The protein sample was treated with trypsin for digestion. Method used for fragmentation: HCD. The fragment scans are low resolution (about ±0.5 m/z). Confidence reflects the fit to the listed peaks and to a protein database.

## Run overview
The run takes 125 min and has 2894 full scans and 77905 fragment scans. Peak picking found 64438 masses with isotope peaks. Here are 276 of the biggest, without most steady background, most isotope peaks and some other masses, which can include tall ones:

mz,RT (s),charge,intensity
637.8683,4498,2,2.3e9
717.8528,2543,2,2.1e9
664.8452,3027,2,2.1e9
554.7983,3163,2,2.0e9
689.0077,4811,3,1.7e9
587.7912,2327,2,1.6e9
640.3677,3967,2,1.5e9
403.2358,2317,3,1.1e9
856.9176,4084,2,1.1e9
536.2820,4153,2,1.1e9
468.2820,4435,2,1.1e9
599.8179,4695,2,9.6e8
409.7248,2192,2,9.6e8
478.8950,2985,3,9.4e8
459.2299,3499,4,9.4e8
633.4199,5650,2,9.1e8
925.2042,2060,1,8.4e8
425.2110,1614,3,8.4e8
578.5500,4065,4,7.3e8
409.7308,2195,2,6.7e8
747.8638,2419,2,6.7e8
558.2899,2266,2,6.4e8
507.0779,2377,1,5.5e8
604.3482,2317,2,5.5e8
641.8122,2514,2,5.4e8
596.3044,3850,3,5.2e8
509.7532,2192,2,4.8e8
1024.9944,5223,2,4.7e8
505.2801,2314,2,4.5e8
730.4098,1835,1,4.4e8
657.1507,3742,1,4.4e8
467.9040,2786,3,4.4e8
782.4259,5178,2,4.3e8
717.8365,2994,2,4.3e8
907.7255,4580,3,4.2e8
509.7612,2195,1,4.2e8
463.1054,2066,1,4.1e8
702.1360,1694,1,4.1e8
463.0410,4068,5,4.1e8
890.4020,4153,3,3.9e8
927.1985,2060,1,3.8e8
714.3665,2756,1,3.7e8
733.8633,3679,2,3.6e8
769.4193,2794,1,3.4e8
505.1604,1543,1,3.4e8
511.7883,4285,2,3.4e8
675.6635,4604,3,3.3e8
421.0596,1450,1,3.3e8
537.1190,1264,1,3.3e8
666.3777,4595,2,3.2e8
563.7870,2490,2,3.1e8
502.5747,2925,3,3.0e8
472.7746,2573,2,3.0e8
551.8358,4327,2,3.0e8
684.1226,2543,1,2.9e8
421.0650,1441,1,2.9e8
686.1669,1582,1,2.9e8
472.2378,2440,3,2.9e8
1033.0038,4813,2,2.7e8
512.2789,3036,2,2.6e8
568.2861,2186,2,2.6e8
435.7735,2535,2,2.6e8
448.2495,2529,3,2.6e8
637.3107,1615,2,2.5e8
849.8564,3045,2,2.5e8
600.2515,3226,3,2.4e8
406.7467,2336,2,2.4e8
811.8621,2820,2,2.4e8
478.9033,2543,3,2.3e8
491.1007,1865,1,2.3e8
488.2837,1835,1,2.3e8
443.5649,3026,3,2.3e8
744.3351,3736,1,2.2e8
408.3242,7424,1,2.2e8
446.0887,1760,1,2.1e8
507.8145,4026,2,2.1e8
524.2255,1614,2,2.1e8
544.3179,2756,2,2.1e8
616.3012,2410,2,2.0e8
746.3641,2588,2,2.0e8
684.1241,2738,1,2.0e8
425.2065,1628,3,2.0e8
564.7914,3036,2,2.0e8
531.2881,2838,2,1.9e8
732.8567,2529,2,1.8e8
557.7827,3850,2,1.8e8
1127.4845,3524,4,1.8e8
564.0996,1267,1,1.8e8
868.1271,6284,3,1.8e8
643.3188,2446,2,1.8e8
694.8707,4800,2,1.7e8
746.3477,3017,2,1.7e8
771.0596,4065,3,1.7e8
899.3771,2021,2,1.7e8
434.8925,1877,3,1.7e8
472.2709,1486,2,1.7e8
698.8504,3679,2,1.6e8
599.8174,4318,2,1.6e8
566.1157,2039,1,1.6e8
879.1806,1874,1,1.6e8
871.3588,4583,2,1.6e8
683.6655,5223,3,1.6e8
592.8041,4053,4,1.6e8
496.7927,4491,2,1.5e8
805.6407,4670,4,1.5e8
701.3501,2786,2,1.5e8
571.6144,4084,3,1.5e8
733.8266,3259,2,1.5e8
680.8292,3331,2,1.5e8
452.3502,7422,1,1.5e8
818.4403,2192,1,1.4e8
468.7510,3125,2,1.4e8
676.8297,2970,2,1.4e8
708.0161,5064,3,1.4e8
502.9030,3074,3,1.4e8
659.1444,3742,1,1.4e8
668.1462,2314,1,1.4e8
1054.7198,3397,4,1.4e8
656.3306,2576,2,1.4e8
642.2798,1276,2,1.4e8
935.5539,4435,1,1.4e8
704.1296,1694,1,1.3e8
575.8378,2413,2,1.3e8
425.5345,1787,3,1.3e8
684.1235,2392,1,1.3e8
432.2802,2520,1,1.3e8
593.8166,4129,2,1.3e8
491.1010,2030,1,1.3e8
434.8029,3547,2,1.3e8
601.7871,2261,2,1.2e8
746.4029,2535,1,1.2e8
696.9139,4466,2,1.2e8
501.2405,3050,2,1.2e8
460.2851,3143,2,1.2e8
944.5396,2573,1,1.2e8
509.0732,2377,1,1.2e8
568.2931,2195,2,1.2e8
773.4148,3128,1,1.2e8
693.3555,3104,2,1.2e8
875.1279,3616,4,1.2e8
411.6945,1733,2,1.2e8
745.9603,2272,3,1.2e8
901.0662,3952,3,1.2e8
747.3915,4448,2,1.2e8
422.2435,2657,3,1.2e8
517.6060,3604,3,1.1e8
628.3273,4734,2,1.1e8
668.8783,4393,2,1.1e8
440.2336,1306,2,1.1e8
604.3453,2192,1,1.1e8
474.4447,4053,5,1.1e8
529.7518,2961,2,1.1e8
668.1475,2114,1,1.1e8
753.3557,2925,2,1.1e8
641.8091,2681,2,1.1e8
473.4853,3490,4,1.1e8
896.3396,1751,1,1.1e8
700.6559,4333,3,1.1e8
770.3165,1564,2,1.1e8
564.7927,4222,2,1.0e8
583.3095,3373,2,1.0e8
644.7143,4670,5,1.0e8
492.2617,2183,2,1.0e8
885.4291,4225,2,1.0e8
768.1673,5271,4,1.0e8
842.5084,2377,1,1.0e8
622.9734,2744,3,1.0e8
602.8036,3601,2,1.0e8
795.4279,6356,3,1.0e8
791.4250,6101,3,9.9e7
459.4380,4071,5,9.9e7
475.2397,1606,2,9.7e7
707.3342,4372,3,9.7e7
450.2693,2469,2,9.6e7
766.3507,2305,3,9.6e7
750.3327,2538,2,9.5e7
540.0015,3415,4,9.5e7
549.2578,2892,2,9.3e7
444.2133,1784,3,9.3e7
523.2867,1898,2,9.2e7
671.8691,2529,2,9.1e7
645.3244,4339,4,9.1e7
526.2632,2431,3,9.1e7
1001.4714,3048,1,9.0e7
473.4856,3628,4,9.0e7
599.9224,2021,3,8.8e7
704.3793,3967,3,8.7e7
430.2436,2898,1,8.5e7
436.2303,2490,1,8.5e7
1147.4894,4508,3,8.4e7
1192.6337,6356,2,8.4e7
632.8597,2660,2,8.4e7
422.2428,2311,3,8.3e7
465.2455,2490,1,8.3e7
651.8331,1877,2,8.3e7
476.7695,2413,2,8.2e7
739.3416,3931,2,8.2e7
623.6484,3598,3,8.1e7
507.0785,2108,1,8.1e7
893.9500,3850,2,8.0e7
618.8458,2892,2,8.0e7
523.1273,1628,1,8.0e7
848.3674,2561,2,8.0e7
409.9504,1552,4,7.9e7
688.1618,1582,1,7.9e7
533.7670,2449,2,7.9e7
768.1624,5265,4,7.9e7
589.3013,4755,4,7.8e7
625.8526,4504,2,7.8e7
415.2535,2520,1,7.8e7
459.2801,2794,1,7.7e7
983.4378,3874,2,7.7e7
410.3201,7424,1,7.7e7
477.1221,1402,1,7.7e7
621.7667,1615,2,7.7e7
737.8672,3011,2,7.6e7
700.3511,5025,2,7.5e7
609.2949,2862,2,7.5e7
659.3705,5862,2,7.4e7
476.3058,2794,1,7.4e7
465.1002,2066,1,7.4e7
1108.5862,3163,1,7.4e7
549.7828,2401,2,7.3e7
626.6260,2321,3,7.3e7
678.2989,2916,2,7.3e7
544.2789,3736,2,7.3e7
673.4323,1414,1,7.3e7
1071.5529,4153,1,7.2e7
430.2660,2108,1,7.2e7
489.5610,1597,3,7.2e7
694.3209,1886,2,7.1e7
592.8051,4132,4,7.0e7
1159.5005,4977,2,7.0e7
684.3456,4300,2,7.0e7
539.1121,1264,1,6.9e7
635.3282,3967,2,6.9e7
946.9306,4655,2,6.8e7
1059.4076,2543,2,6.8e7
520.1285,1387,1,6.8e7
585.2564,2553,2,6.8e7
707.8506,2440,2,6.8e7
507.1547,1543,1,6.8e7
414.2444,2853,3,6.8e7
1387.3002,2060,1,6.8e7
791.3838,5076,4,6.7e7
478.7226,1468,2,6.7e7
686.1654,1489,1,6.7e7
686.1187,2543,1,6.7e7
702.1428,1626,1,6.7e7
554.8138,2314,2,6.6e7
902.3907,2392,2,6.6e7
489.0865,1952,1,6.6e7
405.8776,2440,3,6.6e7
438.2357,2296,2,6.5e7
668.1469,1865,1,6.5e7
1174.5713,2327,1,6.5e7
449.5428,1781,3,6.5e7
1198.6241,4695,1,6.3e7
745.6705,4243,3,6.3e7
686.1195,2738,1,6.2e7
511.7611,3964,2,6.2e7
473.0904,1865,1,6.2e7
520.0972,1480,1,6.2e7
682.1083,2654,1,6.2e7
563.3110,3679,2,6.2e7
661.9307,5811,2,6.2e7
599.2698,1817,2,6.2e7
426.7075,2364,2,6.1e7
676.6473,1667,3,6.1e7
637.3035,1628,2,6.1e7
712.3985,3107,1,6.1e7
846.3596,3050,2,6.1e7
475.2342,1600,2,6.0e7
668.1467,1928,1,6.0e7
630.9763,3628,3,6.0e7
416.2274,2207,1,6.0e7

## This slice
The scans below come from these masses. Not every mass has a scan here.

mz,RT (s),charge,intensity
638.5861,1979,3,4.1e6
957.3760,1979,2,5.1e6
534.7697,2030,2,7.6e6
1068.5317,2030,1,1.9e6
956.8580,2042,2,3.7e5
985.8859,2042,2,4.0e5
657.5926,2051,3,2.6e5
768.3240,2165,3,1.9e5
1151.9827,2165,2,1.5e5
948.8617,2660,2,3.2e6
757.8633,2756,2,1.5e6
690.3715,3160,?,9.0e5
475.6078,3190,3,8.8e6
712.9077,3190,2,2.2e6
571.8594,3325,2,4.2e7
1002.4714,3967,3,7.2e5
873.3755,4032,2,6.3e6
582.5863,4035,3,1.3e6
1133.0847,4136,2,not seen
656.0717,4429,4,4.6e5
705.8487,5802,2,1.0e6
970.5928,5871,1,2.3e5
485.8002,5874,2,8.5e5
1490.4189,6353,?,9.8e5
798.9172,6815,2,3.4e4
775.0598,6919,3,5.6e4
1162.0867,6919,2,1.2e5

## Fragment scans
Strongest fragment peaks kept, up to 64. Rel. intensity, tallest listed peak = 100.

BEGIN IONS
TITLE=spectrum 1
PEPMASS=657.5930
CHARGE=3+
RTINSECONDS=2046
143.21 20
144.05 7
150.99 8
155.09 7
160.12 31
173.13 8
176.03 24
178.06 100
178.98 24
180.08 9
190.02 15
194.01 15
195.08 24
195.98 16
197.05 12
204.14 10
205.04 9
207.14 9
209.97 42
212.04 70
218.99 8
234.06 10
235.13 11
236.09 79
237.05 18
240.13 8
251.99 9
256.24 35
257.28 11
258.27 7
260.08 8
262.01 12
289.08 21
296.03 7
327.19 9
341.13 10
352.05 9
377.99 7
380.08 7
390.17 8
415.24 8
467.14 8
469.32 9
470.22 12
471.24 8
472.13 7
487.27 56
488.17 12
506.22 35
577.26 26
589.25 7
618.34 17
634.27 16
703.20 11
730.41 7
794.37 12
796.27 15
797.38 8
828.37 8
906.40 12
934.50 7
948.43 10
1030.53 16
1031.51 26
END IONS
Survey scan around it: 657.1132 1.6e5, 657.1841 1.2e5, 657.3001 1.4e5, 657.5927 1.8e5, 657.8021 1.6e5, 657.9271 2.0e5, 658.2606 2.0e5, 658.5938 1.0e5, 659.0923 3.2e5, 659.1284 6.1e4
Assignments: 390.17 is y3, 487.27 is y4, 618.34 is y5, 906.40 is y7, 589.25 is y10++, 506.22 is b3, 577.26 is b4, 634.27 is b5, 794.37 is b6, 469.32 is y4-H2O
Likeliest peptide: [+57.0215]-C[+57.0215]C[+57.0215]QAGC[+57.0215]ATVC[+57.0215]QMPNEK
P(correct): 0.90

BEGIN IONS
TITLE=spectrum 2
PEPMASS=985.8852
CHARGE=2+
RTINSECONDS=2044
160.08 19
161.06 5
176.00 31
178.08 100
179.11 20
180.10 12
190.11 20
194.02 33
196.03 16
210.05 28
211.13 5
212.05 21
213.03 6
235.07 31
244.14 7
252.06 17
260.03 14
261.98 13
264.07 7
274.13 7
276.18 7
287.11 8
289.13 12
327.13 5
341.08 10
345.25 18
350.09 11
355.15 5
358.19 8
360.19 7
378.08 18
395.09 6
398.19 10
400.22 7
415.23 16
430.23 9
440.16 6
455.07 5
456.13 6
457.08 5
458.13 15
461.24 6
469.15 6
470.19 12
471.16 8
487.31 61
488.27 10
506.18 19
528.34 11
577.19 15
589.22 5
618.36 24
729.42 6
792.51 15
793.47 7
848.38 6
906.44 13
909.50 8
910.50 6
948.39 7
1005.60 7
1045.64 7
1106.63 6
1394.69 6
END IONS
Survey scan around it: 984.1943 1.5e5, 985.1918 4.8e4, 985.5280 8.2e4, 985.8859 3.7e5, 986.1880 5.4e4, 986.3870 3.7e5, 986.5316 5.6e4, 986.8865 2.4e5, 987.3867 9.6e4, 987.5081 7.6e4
The same neutral mass as scan 1, in a different charge state and at about the same time. Recurring here: that scan's b3, b4, y4, y5, y7 and y10++.
Assignments: 276.18 is y2, 487.31 is y4, 618.36 is y5, 906.44 is y7, 1005.60 is y8, 1106.63 is y9, 589.22 is y10++, 1394.69 is y12, 378.08 is b2, 506.18 is b3, 577.19 is b4, 470.19 is y4-NH3, 729.42 is y6-NH3, 360.19 is b2-H2O, 848.38 is b7-NH3, 948.39 is b8-H2O, 190.11 is a1, 350.09 is a2
Likeliest peptide: [+57.0215]-C[+57.0215]C[+57.0215]QAGC[+57.0215]ATVC[+57.0215]QMPNEK
P(correct): 0.75
Close rivals: something unlisted (0.25)

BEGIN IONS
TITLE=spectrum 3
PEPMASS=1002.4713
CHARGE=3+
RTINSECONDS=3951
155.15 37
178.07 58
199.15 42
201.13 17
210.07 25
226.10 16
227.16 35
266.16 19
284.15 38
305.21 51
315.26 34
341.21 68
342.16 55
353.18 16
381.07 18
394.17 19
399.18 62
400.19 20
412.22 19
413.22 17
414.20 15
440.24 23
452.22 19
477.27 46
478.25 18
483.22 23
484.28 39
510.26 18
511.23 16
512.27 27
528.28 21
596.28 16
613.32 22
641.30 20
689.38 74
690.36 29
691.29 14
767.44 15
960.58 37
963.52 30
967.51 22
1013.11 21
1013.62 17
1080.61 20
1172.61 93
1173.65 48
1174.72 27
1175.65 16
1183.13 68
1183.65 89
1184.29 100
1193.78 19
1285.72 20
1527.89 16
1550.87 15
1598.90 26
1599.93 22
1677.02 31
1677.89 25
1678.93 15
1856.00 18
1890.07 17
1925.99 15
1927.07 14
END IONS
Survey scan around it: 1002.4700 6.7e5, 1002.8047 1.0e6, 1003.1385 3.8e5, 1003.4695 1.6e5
Assignments: 305.21 is y3, 477.27 is y5, 689.38 is y7, 960.58 is y9, 1172.61 is y11, 1285.72 is y12, 1527.89 is y14, 1598.90 is y15, 1925.99 is y19, 1013.11 is y20++, 1183.13 is y24++, 155.15 is b2, 284.15 is b3, 399.18 is b4, 512.27 is b5, 641.30 is b6, 1080.61 is b11, 266.16 is b3-H2O, 484.28 is a5, 767.44 is a8, 613.32 is a6 or y18-H2O+++, 963.52 is y19++ or b10-H2O, 400.19 is b4 M+1, 478.25 is y5 M+1, 690.36 is y7 M+1, 1173.65 is y11 M+1, 1599.93 is y15 M+1, 1927.07 is y19 M+1
Likeliest peptide: GPEDLEPGADVAGAQAELLPDRDPDGDGTK
P(correct): 0.99

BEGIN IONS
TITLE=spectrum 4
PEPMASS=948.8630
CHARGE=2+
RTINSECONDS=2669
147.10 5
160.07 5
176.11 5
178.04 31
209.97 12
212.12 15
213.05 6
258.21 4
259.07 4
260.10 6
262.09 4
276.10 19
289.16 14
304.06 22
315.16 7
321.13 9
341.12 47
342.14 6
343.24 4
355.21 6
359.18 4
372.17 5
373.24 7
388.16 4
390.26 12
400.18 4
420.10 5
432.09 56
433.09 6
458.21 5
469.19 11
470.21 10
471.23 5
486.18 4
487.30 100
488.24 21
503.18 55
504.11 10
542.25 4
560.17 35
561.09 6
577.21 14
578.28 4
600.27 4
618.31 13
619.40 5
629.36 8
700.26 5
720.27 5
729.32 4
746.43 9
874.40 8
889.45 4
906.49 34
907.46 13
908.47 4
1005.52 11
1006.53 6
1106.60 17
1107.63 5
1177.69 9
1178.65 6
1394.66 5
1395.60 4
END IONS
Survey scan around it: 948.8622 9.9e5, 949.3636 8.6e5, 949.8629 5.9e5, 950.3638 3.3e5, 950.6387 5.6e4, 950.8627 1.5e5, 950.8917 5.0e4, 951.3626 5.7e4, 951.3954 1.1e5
Relative to scan 1, this peptide measures about 74.05 Da lighter. Shared peaks include scan 1's y3, y4, y5 and y7. Moved by the same mass: that scan's b3 to 432.09, b4 to 503.18, b5 to 560.17, b6 to 720.27.
Assignments: 147.10 is y1, 276.10 is y2, 390.26 is y3, 487.30 is y4, 618.31 is y5, 746.43 is y6, 906.49 is y7, 1005.52 is y8, 1106.60 is y9, 1177.69 is y10, 1394.66 is y12, 321.13 is b2, 432.09 is b3, 503.18 is b4, 560.17 is b5, 720.27 is b6, 258.21 is y2-H2O, 372.17 is y3-H2O, 373.24 is y3-NH3, 600.27 is y5-H2O, 729.32 is y6-NH3, 889.45 is y7-NH3, 304.06 is b2-NH3, 486.18 is b4-NH3, 542.25 is b5-H2O, 874.40 is b8-H2O, 433.09 is b3 M+1, 488.24 is y4 M+1, 504.11 is b4 M+1, 561.09 is b5 M+1, 619.40 is y5 M+1, 907.46 is y7 M+1, 1006.53 is y8 M+1, 1107.63 is y9 M+1, 1178.65 is y10 M+1, 1395.60 is y12 M+1
Likeliest peptide: C[+57.0215]C[+57.0215]Q[-17.0265]AGC[+57.0215]ATVC[+57.0215]QMPNEK
P(correct): 0.75
Close rivals: something unlisted (0.25)

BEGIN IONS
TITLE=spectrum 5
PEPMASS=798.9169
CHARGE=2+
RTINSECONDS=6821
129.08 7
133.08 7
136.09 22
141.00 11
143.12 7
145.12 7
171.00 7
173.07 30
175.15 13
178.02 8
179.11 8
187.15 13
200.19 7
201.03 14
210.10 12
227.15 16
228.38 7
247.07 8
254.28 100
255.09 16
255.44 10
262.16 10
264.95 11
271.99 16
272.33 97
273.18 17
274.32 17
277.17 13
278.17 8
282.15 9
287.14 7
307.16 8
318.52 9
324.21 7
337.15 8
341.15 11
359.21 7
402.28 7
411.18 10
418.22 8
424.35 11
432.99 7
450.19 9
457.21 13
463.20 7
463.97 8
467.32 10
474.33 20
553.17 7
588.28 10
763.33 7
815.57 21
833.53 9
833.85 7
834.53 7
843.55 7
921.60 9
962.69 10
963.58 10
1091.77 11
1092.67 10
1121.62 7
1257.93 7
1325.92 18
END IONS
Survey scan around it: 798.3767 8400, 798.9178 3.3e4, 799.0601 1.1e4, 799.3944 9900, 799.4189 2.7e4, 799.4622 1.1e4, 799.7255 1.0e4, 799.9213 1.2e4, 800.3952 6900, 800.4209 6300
Assignments: 175.15 is y1, 262.16 is y2, 474.33 is y4, 833.53 is y7, 962.69 is y8, 1091.77 is y9, 1325.92 is y11, 173.07 is b1, 272.33 is b2, 359.21 is b3, 457.21 is y4-NH3, 815.57 is y7-H2O, 254.28 is b2-H2O, 341.15 is b3-H2O, 145.12 is a1, 1092.67 is y9 M+1
Likeliest peptide: [+43.0058]-EVSFEEFIVLVSR
P(correct): 0.85
Close rivals: something unlisted (0.15)

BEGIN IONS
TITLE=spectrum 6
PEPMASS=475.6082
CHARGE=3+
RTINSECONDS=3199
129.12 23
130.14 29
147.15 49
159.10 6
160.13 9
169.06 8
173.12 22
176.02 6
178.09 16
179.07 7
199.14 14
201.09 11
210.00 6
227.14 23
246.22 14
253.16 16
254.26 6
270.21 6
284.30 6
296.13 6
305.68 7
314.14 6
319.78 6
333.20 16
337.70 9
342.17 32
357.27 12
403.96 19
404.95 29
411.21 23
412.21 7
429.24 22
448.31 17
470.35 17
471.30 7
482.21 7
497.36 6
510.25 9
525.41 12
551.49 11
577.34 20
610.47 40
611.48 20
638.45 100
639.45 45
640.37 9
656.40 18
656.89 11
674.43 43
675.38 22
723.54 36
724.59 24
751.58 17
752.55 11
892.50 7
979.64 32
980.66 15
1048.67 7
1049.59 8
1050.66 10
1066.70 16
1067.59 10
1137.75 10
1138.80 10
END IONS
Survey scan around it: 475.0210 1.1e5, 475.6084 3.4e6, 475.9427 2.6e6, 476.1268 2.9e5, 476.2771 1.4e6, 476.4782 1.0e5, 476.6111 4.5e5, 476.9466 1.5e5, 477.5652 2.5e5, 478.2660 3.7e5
Assignments: 147.15 is y1, 246.22 is y2, 333.20 is y3, 448.31 is y4, 577.34 is y5, 674.43 is y6, 337.70 is y6++, 201.09 is b2, 314.14 is b3, 470.35 is b4, 284.30 is b5++, 638.45 is b6, 319.78 is b6++, 751.58 is b7, 129.12 is y1-H2O, 130.14 is y1-NH3, 173.12 is a2, 656.40 is y12++ or y6-H2O, 471.30 is b4 M+1, 639.45 is b6 M+1, 675.38 is y6 M+1, 752.55 is b7 M+1
Likeliest peptide: LSLRPALPEDSVK
P(correct): 0.99

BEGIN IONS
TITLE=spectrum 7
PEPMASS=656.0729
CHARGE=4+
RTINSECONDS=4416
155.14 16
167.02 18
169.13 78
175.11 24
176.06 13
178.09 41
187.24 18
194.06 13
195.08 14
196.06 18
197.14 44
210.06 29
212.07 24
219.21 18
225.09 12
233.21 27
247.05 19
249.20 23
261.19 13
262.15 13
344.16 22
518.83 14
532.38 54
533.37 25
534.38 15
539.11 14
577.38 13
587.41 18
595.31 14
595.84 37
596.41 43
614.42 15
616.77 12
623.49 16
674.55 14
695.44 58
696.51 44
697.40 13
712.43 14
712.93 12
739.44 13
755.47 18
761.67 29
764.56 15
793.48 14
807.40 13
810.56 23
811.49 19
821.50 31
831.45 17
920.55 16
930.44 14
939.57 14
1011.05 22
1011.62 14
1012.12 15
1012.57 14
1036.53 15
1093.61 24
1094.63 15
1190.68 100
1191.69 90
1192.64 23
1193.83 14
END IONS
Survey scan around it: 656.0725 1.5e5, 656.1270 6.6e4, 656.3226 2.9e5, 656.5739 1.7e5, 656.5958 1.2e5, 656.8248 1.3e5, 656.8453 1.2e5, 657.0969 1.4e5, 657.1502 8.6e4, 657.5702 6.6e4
Assignments: 175.11 is y1, 532.38 is y4, 695.44 is y5, 810.56 is y6, 939.57 is y7, 1036.53 is y8, 518.83 is y8++, 1093.61 is y9, 1190.68 is y10, 595.84 is y10++, 807.40 is y14++, 1011.05 is y17++, 793.48 is b14++ or y6-NH3, 533.37 is y4 M+1, 1094.63 is y9 M+1, 1191.69 is y10 M+1
Likeliest peptide: [+57.0215]-SPVFLYEDHTGKPGPEDYPLFR
P(correct): 0.25
Close rivals: SPVFLYE[+57.0215]DHTGKPGPEDYPLFR (0.10); SPVFLYEDH[+57.0215]TGKPGPEDYPLFR (0.10); SPVFLYED[+57.0215]HTGKPGPEDYPLFR (0.05); something unlisted (0.50)

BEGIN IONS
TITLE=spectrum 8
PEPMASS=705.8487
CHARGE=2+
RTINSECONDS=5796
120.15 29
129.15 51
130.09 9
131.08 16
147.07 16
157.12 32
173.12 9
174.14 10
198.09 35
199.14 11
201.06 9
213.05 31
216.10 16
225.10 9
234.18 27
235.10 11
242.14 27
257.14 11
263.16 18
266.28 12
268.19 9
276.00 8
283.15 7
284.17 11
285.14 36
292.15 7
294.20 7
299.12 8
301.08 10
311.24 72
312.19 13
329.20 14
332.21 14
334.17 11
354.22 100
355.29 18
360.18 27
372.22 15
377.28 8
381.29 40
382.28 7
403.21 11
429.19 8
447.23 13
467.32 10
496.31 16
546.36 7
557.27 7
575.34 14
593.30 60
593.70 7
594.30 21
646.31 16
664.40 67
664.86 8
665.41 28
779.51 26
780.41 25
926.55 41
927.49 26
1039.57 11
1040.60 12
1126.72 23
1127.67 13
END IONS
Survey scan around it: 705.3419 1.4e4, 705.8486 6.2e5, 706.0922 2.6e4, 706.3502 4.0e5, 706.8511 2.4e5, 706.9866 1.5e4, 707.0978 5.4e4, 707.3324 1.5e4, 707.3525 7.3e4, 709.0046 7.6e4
Assignments: 147.07 is y1, 234.18 is y2, 381.29 is y3, 496.31 is y4, 593.30 is y5, 664.40 is y6, 779.51 is y7, 926.55 is y8, 1039.57 is y9, 1126.72 is y10, 157.12 is b1, 285.14 is b2, 372.22 is b3, 216.10 is y2-H2O, 575.34 is y5-H2O, 646.31 is y6-H2O, 268.19 is b2-NH3, 354.22 is b3-H2O, 467.32 is b4-H2O, 129.15 is a1, 257.14 is a2, 120.15 is imm(F), 382.28 is y3 M+1, 927.49 is y8 M+1, 1127.67 is y10 M+1
Likeliest peptide: [+43.0058]-LQSLFDAPDFSK
P(correct): 0.90

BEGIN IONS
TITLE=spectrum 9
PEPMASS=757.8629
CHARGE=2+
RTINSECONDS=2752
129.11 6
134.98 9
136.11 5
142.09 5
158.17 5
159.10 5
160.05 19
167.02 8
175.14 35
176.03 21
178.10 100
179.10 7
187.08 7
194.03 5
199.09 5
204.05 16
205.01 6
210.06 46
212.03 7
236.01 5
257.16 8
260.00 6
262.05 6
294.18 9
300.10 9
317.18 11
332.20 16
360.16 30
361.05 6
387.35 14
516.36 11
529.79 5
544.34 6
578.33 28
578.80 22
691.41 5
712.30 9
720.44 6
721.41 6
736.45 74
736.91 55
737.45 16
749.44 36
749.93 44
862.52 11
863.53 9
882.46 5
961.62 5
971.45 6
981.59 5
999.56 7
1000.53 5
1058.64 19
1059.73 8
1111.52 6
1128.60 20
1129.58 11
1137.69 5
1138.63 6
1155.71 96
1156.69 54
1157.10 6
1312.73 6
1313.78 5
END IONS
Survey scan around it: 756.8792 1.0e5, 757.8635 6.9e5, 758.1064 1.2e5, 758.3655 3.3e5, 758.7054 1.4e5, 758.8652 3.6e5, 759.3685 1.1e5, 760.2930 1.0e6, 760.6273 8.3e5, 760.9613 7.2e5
Assignments: 175.14 is y1, 387.35 is y3, 516.36 is y4, 862.52 is y7, 961.62 is y8, 1058.64 is y9, 529.79 is y9++, 1155.71 is y10, 578.33 is y10++, 204.05 is b1, 360.16 is b2, 999.56 is b8, 1128.60 is b9, 158.17 is y1-NH3, 257.16 is y2-NH3, 1137.69 is y10-H2O, 1138.63 is y10-NH3, 981.59 is b8-H2O, 1111.52 is b9-NH3, 332.20 is a2, 971.45 is a8, 1312.73 is a11, 361.05 is b2 M+1, 1000.53 is b8 M+1, 1059.73 is y9 M+1, 1129.58 is b9 M+1, 1156.69 is y10 M+1
Likeliest peptide: [+43.0058]-C[+57.0215]RPPVGC[+57.0215]EELVR
P(correct): 0.90

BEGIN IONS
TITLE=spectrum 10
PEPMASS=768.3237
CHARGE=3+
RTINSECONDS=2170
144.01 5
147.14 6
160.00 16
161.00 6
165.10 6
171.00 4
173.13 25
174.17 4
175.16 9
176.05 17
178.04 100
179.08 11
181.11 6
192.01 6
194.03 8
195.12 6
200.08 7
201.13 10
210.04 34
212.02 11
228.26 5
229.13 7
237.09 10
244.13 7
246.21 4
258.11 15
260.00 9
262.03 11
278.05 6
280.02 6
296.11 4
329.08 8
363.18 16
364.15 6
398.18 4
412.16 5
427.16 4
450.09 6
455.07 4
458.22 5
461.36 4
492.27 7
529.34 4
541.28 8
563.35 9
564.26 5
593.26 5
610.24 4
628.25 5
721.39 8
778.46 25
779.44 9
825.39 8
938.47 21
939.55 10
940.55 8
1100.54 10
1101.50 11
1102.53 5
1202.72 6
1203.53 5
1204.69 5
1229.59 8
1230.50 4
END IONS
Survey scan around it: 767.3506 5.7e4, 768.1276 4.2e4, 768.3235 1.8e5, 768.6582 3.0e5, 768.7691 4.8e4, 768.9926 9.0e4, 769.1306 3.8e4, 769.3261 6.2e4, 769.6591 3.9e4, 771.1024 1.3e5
Assignments: 147.14 is y1, 363.18 is y3, 492.27 is y4, 563.35 is y5, 721.39 is y7, 778.46 is y8, 938.47 is y9, 201.13 is b2, 258.11 is b3, 329.08 is b4, 398.18 is b5-H2O, 173.13 is a2, 1101.50 is y10 or b11, 364.15 is y3 M+1, 779.44 is y8 M+1, 939.55 is y9 M+1
Likeliest peptide: SIGASNNPC[+57.0215]AETYC[+57.0215]GSAAESEK
P(correct): 0.99

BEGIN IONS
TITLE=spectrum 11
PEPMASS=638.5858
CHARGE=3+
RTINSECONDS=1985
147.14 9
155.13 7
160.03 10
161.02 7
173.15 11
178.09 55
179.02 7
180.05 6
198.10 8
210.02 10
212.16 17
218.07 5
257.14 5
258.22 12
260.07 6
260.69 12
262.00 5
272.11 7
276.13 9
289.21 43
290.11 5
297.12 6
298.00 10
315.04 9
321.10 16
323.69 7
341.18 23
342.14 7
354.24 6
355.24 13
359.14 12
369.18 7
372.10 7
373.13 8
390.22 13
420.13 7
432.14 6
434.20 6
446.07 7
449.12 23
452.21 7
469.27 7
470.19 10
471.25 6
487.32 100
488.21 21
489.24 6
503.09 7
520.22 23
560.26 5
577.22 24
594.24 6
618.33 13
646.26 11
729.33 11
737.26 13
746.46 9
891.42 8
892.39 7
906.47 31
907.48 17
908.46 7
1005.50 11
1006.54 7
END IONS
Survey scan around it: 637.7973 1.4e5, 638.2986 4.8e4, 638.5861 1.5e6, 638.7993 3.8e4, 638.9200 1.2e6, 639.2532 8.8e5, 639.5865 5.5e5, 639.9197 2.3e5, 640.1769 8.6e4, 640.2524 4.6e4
Against scan 1, the neutral mass is about 57.02 Da lighter. Recurring here: scan 1's y3, y4, y5 and y7. Shifted by that mass: scan 1's b3 to 449.12, b4 to 520.22, b5 to 577.22, b6 to 737.26.
Assignments: 147.14 is y1, 276.13 is y2, 390.22 is y3, 487.32 is y4, 618.33 is y5, 746.46 is y6, 906.47 is y7, 1005.50 is y8, 321.10 is b2, 449.12 is b3, 520.22 is b4, 260.69 is b4++, 577.22 is b5, 289.21 is b5++, 737.26 is b6, 258.22 is y2-H2O, 469.27 is y4-H2O, 470.19 is y4-NH3, 729.33 is y6-NH3, 432.14 is b3-NH3, 560.26 is b5-NH3, 891.42 is b8-H2O, 488.21 is y4 M+1, 907.48 is y7 M+1, 1006.54 is y8 M+1
Likeliest peptide: C[+57.0215]C[+57.0215]QAGC[+57.0215]ATVC[+57.0215]QMPNEK
P(correct): 0.99

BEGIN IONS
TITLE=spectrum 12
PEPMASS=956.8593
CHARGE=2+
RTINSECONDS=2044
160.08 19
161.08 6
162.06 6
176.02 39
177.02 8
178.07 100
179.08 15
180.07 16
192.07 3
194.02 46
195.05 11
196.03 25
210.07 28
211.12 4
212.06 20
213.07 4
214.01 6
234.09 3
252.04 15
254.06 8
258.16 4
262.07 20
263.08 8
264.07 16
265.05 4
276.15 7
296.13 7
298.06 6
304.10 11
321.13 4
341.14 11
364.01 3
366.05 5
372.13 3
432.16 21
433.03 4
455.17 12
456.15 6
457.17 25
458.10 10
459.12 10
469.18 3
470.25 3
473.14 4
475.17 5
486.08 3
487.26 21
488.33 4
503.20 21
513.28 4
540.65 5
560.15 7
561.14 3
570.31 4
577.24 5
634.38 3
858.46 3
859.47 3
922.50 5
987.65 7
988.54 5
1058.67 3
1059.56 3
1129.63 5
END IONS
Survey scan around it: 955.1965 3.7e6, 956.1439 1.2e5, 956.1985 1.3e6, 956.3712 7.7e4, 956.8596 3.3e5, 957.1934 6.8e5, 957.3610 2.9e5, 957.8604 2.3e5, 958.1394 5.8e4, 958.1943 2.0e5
Assignments: 276.15 is y2, 487.26 is y4, 634.38 is y5, 922.50 is y7, 321.13 is b2, 432.16 is b3, 503.20 is b4, 560.15 is b5, 258.16 is y2-H2O, 304.10 is b2-NH3, 486.08 is b4-NH3, 475.17 is a4, 433.03 is b3 M+1, 488.33 is y4 M+1, 561.14 is b5 M+1
Likeliest peptide: C[+57.0215]C[+57.0215]Q[-17.0265]AGC[+57.0215]ATVC[+57.0215]QM[+15.9949]PNEK
P(correct): 0.40
Close rivals: something unlisted (0.60)

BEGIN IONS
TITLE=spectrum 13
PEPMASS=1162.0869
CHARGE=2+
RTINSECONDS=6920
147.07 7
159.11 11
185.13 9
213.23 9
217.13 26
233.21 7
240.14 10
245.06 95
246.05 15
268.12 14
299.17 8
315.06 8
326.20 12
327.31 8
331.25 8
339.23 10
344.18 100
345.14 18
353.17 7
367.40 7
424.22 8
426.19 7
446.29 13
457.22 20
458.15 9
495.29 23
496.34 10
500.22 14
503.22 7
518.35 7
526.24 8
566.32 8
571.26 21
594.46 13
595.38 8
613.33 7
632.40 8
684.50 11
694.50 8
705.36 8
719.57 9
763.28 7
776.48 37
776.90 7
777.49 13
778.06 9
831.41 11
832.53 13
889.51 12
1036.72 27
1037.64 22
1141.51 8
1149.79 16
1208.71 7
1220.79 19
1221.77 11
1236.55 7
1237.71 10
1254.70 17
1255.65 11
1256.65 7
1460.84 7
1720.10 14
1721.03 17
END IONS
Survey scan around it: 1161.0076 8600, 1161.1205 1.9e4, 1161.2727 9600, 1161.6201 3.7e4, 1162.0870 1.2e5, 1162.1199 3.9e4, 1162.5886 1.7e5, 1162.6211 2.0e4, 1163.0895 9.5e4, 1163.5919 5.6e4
Assignments: 147.07 is y1, 446.29 is y3, 503.22 is y4, 632.40 is y5, 719.57 is y6, 776.48 is y7, 889.51 is y8, 1036.72 is y9, 1149.79 is y10, 1220.79 is y11, 1720.10 is y15, 245.06 is b2, 344.18 is b3, 457.22 is b4, 326.20 is b3-H2O, 217.13 is a2, 159.11 is imm(W), 1037.64 is y9 M+1, 1221.77 is y11 M+1, 1721.03 is y15 M+1
Likeliest peptide: DEVLFPSWEALFLGSEGWLK
P(correct): 0.99

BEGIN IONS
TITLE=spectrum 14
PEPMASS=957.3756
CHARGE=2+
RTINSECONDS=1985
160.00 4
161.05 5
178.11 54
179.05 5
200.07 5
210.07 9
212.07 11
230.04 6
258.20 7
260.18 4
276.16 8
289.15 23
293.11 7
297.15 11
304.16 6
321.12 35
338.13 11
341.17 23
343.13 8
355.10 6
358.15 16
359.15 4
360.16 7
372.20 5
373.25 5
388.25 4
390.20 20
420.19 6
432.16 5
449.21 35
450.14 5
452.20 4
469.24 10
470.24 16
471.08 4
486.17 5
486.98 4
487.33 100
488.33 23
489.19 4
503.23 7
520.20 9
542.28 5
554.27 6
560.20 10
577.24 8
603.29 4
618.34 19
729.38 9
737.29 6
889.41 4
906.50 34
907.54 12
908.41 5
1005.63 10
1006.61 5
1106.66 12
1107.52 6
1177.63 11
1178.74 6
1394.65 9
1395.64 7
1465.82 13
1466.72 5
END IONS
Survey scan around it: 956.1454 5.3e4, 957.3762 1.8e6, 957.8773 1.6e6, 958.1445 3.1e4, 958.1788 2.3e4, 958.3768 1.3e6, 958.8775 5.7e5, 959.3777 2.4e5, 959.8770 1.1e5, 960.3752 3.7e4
Same neutral mass as scan 11, at another charge and at about the same time. The peaks in common include scan 11's b5, b6, y2, y3, y4, y5, y7 and y8.
Assignments: 276.16 is y2, 390.20 is y3, 487.33 is y4, 618.34 is y5, 906.50 is y7, 1005.63 is y8, 1106.66 is y9, 1177.63 is y10, 1394.65 is y12, 1465.82 is y13, 321.12 is b2, 449.21 is b3, 520.20 is b4, 577.24 is b5, 737.29 is b6, 258.20 is y2-H2O, 372.20 is y3-H2O, 373.25 is y3-NH3, 469.24 is y4-H2O, 470.24 is y4-NH3, 729.38 is y6-NH3, 889.41 is y7-NH3, 304.16 is b2-NH3, 432.16 is b3-NH3, 503.23 is b4-NH3, 560.20 is b5-NH3, 293.11 is a2, 450.14 is b3 M+1, 471.08 is y4-NH3 M+1, 488.33 is y4 M+1, 907.54 is y7 M+1, 1006.61 is y8 M+1, 1107.52 is y9 M+1, 1178.74 is y10 M+1, 1395.64 is y12 M+1, 1466.72 is y13 M+1
Likeliest peptide: C[+57.0215]C[+57.0215]QAGC[+57.0215]ATVC[+57.0215]QMPNEK
P(correct): 0.99

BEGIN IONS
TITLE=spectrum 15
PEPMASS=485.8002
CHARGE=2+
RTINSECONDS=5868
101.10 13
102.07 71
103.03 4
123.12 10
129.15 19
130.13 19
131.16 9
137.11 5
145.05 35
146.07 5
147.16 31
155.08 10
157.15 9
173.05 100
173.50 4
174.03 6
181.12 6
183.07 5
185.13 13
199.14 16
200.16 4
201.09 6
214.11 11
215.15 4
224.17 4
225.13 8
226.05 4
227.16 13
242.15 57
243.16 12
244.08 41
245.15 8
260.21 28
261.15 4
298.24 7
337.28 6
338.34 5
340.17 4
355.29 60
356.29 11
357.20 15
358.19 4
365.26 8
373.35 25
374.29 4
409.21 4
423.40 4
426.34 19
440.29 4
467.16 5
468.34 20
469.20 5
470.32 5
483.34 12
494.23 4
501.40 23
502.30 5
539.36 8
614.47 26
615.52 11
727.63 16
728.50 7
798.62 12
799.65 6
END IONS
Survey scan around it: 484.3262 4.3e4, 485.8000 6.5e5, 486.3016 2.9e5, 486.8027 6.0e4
Assignments: 147.16 is y1, 260.21 is y2, 373.35 is y3, 501.40 is y4, 614.47 is y5, 727.63 is y6, 798.62 is y7, 173.05 is b1, 244.08 is b2, 357.20 is b3, 470.32 is b4, 129.15 is y1-H2O, 130.13 is y1-NH3, 242.15 is y2-H2O, 355.29 is y3-H2O, 483.34 is y4-H2O, 145.05 is a1, 358.19 is b3 M+1, 374.29 is y3 M+1, 502.30 is y4 M+1, 615.52 is y5 M+1, 728.50 is y6 M+1, 799.65 is y7 M+1
Likeliest peptide: [+43.0058]-EALLQLLK
P(correct): 0.90

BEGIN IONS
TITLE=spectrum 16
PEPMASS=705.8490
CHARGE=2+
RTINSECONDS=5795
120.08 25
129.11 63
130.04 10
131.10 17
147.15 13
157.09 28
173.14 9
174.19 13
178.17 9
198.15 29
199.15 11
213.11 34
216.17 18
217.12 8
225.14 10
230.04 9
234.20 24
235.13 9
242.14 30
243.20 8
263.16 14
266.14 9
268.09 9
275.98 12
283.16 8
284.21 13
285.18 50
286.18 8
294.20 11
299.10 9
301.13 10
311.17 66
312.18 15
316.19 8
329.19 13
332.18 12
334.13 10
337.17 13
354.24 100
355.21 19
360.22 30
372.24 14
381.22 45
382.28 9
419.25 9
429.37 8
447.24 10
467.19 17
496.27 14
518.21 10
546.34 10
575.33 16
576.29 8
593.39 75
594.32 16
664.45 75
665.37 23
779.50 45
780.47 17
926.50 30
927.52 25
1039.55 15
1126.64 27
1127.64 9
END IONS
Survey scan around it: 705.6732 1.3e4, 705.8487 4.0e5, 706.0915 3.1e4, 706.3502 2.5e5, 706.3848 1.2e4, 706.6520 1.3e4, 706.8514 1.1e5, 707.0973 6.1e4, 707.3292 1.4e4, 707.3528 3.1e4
Same precursor as scan 8 and at about the same time. Shared peaks include that scan's y3, y4, y5, y6, y7, y8, y9 and y10.
Assignments: 147.15 is y1, 234.20 is y2, 381.22 is y3, 496.27 is y4, 593.39 is y5, 664.45 is y6, 779.50 is y7, 926.50 is y8, 1039.55 is y9, 1126.64 is y10, 157.09 is b1, 285.18 is b2, 372.24 is b3, 216.17 is y2-H2O, 575.33 is y5-H2O, 354.24 is b3-H2O, 129.11 is a1, 120.08 is imm(F), 382.28 is y3 M+1, 594.32 is y5 M+1, 665.37 is y6 M+1, 780.47 is y7 M+1, 1127.64 is y10 M+1
Likeliest peptide: [+43.0058]-LQSLFDAPDFSK
P(correct): 0.90

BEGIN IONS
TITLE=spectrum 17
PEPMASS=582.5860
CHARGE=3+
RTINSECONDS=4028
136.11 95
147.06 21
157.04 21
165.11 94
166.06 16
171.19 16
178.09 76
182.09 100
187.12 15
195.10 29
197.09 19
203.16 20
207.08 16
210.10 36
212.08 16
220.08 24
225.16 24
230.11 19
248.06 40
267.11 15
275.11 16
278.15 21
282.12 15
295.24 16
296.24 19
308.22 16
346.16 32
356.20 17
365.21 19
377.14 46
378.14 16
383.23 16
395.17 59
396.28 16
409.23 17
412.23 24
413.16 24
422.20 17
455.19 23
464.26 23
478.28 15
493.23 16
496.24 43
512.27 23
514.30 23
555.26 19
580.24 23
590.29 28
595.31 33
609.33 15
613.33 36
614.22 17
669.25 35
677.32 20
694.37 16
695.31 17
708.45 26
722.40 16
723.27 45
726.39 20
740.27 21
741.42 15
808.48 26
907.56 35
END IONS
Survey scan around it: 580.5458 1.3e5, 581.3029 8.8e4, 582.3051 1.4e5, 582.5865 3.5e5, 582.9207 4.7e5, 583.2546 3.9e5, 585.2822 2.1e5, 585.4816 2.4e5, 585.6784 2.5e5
Assignments: 182.09 is y1, 295.24 is y2, 396.28 is y3, 590.29 is y5, 677.32 is y6, 808.48 is y7, 907.56 is y8, 248.06 is b2, 395.17 is b3, 555.26 is b4, 669.25 is b5, 740.27 is b6, 726.39 is b13++, 230.11 is b2-H2O, 377.14 is b3-H2O, 723.27 is b6-NH3, 220.08 is a2, 136.11 is imm(Y), 378.14 is b3-H2O M+1
Likeliest peptide: C[+57.0215]SFC[+57.0215]NAVVMSHGTLY
P(correct): 0.99

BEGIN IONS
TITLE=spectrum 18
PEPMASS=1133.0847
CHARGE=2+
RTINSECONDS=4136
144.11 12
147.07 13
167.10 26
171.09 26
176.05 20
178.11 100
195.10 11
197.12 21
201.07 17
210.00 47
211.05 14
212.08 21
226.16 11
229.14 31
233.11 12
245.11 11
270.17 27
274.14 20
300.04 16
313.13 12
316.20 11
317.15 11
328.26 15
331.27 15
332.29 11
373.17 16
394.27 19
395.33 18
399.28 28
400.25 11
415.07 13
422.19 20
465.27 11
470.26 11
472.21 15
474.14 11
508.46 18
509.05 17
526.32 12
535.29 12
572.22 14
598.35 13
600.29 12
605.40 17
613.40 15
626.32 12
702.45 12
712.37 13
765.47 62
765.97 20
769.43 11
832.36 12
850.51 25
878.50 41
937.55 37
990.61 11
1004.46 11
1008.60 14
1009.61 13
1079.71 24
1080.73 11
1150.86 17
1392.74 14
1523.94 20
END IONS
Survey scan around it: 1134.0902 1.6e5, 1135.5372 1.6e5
Assignments: 147.07 is y1, 508.46 is y4, 765.47 is y7, 937.55 is y9, 1008.60 is y10, 1079.71 is y11, 1150.86 is y12, 1523.94 is y16, 171.09 is b2, 270.17 is b3, 399.28 is b4, 613.40 is b6, 990.61 is y10-H2O, 470.26 is a5, 1080.73 is y11 M+1
Likeliest peptide: AVVEVDESGTQAAAATGTVITFK
P(correct): 0.99

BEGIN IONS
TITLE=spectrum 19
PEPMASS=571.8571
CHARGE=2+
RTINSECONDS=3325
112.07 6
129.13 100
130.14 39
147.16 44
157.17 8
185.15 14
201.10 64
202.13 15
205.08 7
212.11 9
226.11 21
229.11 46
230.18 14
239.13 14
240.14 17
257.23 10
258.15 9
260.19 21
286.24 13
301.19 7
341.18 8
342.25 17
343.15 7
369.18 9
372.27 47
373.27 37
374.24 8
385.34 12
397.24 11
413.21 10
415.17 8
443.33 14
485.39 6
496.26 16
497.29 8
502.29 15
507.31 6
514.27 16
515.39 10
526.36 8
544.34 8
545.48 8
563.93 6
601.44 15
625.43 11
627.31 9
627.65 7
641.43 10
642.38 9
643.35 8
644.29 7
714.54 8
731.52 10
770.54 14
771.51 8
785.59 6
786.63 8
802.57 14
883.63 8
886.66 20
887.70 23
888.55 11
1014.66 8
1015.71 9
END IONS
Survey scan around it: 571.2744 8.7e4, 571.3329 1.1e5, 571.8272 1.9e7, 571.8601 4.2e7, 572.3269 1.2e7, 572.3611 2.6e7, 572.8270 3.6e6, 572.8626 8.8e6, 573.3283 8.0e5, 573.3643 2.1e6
Assignments: none
Likeliest peptide: unknown

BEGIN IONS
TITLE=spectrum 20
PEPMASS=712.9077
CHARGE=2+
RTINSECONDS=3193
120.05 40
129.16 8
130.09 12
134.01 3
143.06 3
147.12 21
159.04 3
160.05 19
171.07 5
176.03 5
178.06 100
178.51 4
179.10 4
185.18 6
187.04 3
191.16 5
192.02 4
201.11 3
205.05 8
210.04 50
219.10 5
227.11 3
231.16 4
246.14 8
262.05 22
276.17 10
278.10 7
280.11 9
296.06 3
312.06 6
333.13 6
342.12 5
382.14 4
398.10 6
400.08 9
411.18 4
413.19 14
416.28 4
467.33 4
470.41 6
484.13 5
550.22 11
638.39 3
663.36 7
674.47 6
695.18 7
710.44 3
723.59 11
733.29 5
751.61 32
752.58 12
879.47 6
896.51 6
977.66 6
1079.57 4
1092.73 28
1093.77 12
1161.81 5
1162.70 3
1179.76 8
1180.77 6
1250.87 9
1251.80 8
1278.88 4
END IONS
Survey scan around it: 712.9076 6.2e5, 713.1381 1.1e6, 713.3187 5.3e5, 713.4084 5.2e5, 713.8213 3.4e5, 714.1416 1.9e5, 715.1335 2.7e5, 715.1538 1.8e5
The same neutral mass as scan 6, at another charge and at about the same time. Shared peaks include scan 6's b2, b4, b6, b7, y1, y2 and y6.
Assignments: 147.12 is y1, 246.14 is y2, 674.47 is y6, 201.11 is b2, 470.41 is b4, 638.39 is b6, 751.61 is b7, 977.66 is b9, 1092.73 is b10, 1179.76 is b11, 1278.88 is b12, 129.16 is y1-H2O, 130.09 is y1-NH3, 1161.81 is b11-H2O, 723.59 is a7, 1250.87 is a12, 752.58 is b7 M+1, 1093.77 is b10 M+1, 1180.77 is b11 M+1
Likeliest peptide: LSLRPALPEDSVK
P(correct): 0.99

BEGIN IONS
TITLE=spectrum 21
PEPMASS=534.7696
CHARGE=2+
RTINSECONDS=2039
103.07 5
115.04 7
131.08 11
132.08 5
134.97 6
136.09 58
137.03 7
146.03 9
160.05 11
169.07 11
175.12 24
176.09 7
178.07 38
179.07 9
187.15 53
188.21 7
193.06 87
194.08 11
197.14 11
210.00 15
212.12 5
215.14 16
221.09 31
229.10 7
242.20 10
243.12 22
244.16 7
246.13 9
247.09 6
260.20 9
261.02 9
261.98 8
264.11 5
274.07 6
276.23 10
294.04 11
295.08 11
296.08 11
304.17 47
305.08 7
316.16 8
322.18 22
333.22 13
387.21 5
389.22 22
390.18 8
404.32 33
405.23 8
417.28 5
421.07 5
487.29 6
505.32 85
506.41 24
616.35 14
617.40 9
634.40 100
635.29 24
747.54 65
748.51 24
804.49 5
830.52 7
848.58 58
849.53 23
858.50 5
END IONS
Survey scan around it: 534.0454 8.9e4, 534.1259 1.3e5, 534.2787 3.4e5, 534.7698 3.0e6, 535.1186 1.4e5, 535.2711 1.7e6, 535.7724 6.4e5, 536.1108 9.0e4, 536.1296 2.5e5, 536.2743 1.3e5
Assignments: 175.12 is y1, 246.13 is y2, 333.22 is y3, 404.32 is y4, 505.32 is y5, 634.40 is y6, 747.54 is y7, 848.58 is y8, 221.09 is b2, 322.18 is b3, 229.10 is y2-NH3, 316.16 is y3-NH3, 387.21 is y4-NH3, 487.29 is y5-H2O, 616.35 is y6-H2O, 830.52 is y8-H2O, 304.17 is b3-H2O, 417.28 is b4-H2O, 193.06 is a2, 294.04 is a3, 136.09 is imm(Y), 405.23 is y4 M+1, 635.29 is y6 M+1, 748.51 is y7 M+1, 849.53 is y8 M+1
Likeliest peptide: GYTLETASAR
P(correct): 0.99

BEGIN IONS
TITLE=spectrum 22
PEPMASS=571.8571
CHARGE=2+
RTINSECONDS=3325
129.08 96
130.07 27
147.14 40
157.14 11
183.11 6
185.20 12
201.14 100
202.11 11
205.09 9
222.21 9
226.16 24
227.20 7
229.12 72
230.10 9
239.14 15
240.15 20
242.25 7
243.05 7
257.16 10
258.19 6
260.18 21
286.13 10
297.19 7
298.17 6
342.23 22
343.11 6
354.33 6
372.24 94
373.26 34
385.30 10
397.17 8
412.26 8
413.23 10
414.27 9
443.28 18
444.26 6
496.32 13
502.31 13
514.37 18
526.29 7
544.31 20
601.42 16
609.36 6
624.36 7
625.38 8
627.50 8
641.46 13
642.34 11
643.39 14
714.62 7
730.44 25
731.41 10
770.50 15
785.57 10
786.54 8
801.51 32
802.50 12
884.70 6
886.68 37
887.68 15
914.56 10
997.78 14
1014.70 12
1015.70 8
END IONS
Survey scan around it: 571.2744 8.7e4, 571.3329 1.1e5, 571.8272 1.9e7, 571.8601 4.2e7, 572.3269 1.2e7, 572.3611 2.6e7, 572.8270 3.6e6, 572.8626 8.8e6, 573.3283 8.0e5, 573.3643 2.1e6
Assignments: none
Likeliest peptide: unidentified

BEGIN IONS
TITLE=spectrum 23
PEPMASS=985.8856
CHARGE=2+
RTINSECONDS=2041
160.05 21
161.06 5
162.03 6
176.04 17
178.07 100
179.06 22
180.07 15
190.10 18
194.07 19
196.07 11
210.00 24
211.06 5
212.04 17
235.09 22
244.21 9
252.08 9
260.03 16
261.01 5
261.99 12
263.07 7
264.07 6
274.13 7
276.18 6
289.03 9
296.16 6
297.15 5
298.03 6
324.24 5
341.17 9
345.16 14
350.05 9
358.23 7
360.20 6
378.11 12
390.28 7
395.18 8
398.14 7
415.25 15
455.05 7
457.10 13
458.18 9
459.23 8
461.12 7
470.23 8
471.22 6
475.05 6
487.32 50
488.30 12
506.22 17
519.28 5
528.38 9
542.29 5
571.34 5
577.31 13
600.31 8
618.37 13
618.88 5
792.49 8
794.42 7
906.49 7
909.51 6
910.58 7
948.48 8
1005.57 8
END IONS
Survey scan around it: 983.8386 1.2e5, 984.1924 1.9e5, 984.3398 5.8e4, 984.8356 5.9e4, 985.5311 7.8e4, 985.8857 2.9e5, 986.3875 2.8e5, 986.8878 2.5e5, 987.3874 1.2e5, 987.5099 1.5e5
The same neutral mass as scan 1, at another charge and at about the same time. Shared peaks include scan 1's b3, b4, b6, y3, y4, y5 and y7.
Assignments: 276.18 is y2, 390.28 is y3, 487.32 is y4, 618.37 is y5, 906.49 is y7, 1005.57 is y8, 378.11 is b2, 506.22 is b3, 577.31 is b4, 794.42 is b6, 470.23 is y4-NH3, 600.31 is y5-H2O, 360.20 is b2-H2O, 948.48 is b8-H2O, 190.10 is a1, 350.05 is a2, 488.30 is y4 M+1
Likeliest peptide: [+57.0215]-C[+57.0215]C[+57.0215]QAGC[+57.0215]ATVC[+57.0215]QMPNEK
P(correct): 0.75
Close rivals: something unlisted (0.25)

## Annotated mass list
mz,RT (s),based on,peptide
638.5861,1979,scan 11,C[+57.0215]C[+57.0215]QAGC[+57.0215]ATVC[+57.0215]QMPNEK
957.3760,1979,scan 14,C[+57.0215]C[+57.0215]QAGC[+57.0215]ATVC[+57.0215]QMPNEK
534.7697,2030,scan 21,GYTLETASAR
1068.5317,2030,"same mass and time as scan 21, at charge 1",GYTLETASAR
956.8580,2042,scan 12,C[+57.0215]C[+57.0215]Q[-17.0265]AGC[+57.0215]ATVC[+57.0215]QM[+15.9949]PNEK (only a guess)
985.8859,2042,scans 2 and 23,[+57.0215]-C[+57.0215]C[+57.0215]QAGC[+57.0215]ATVC[+57.0215]QMPNEK (uncertain)
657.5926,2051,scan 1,[+57.0215]-C[+57.0215]C[+57.0215]QAGC[+57.0215]ATVC[+57.0215]QMPNEK
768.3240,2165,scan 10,SIGASNNPC[+57.0215]AETYC[+57.0215]GSAAESEK
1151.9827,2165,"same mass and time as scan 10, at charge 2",SIGASNNPC[+57.0215]AETYC[+57.0215]GSAAESEK
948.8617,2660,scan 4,C[+57.0215]C[+57.0215]Q[-17.0265]AGC[+57.0215]ATVC[+57.0215]QMPNEK (uncertain)
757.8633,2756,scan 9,[+43.0058]-C[+57.0215]RPPVGC[+57.0215]EELVR
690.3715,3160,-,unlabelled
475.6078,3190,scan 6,LSLRPALPEDSVK
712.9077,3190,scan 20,LSLRPALPEDSVK
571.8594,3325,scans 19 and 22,unlabelled
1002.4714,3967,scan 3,GPEDLEPGADVAGAQAELLPDRDPDGDGTK
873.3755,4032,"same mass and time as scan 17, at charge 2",C[+57.0215]SFC[+57.0215]NAVVMSHGTLY
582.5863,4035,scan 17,C[+57.0215]SFC[+57.0215]NAVVMSHGTLY
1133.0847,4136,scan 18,AVVEVDESGTQAAAATGTVITFK
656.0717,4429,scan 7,[+57.0215]-SPVFLYEDHTGKPGPEDYPLFR (only a guess)
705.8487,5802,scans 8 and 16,[+43.0058]-LQSLFDAPDFSK
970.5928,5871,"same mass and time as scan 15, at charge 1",[+43.0058]-EALLQLLK
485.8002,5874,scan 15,[+43.0058]-EALLQLLK
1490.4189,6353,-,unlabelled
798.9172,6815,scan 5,[+43.0058]-EVSFEEFIVLVSR
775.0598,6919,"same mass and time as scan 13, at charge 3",DEVLFPSWEALFLGSEGWLK
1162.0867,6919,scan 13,DEVLFPSWEALFLGSEGWLK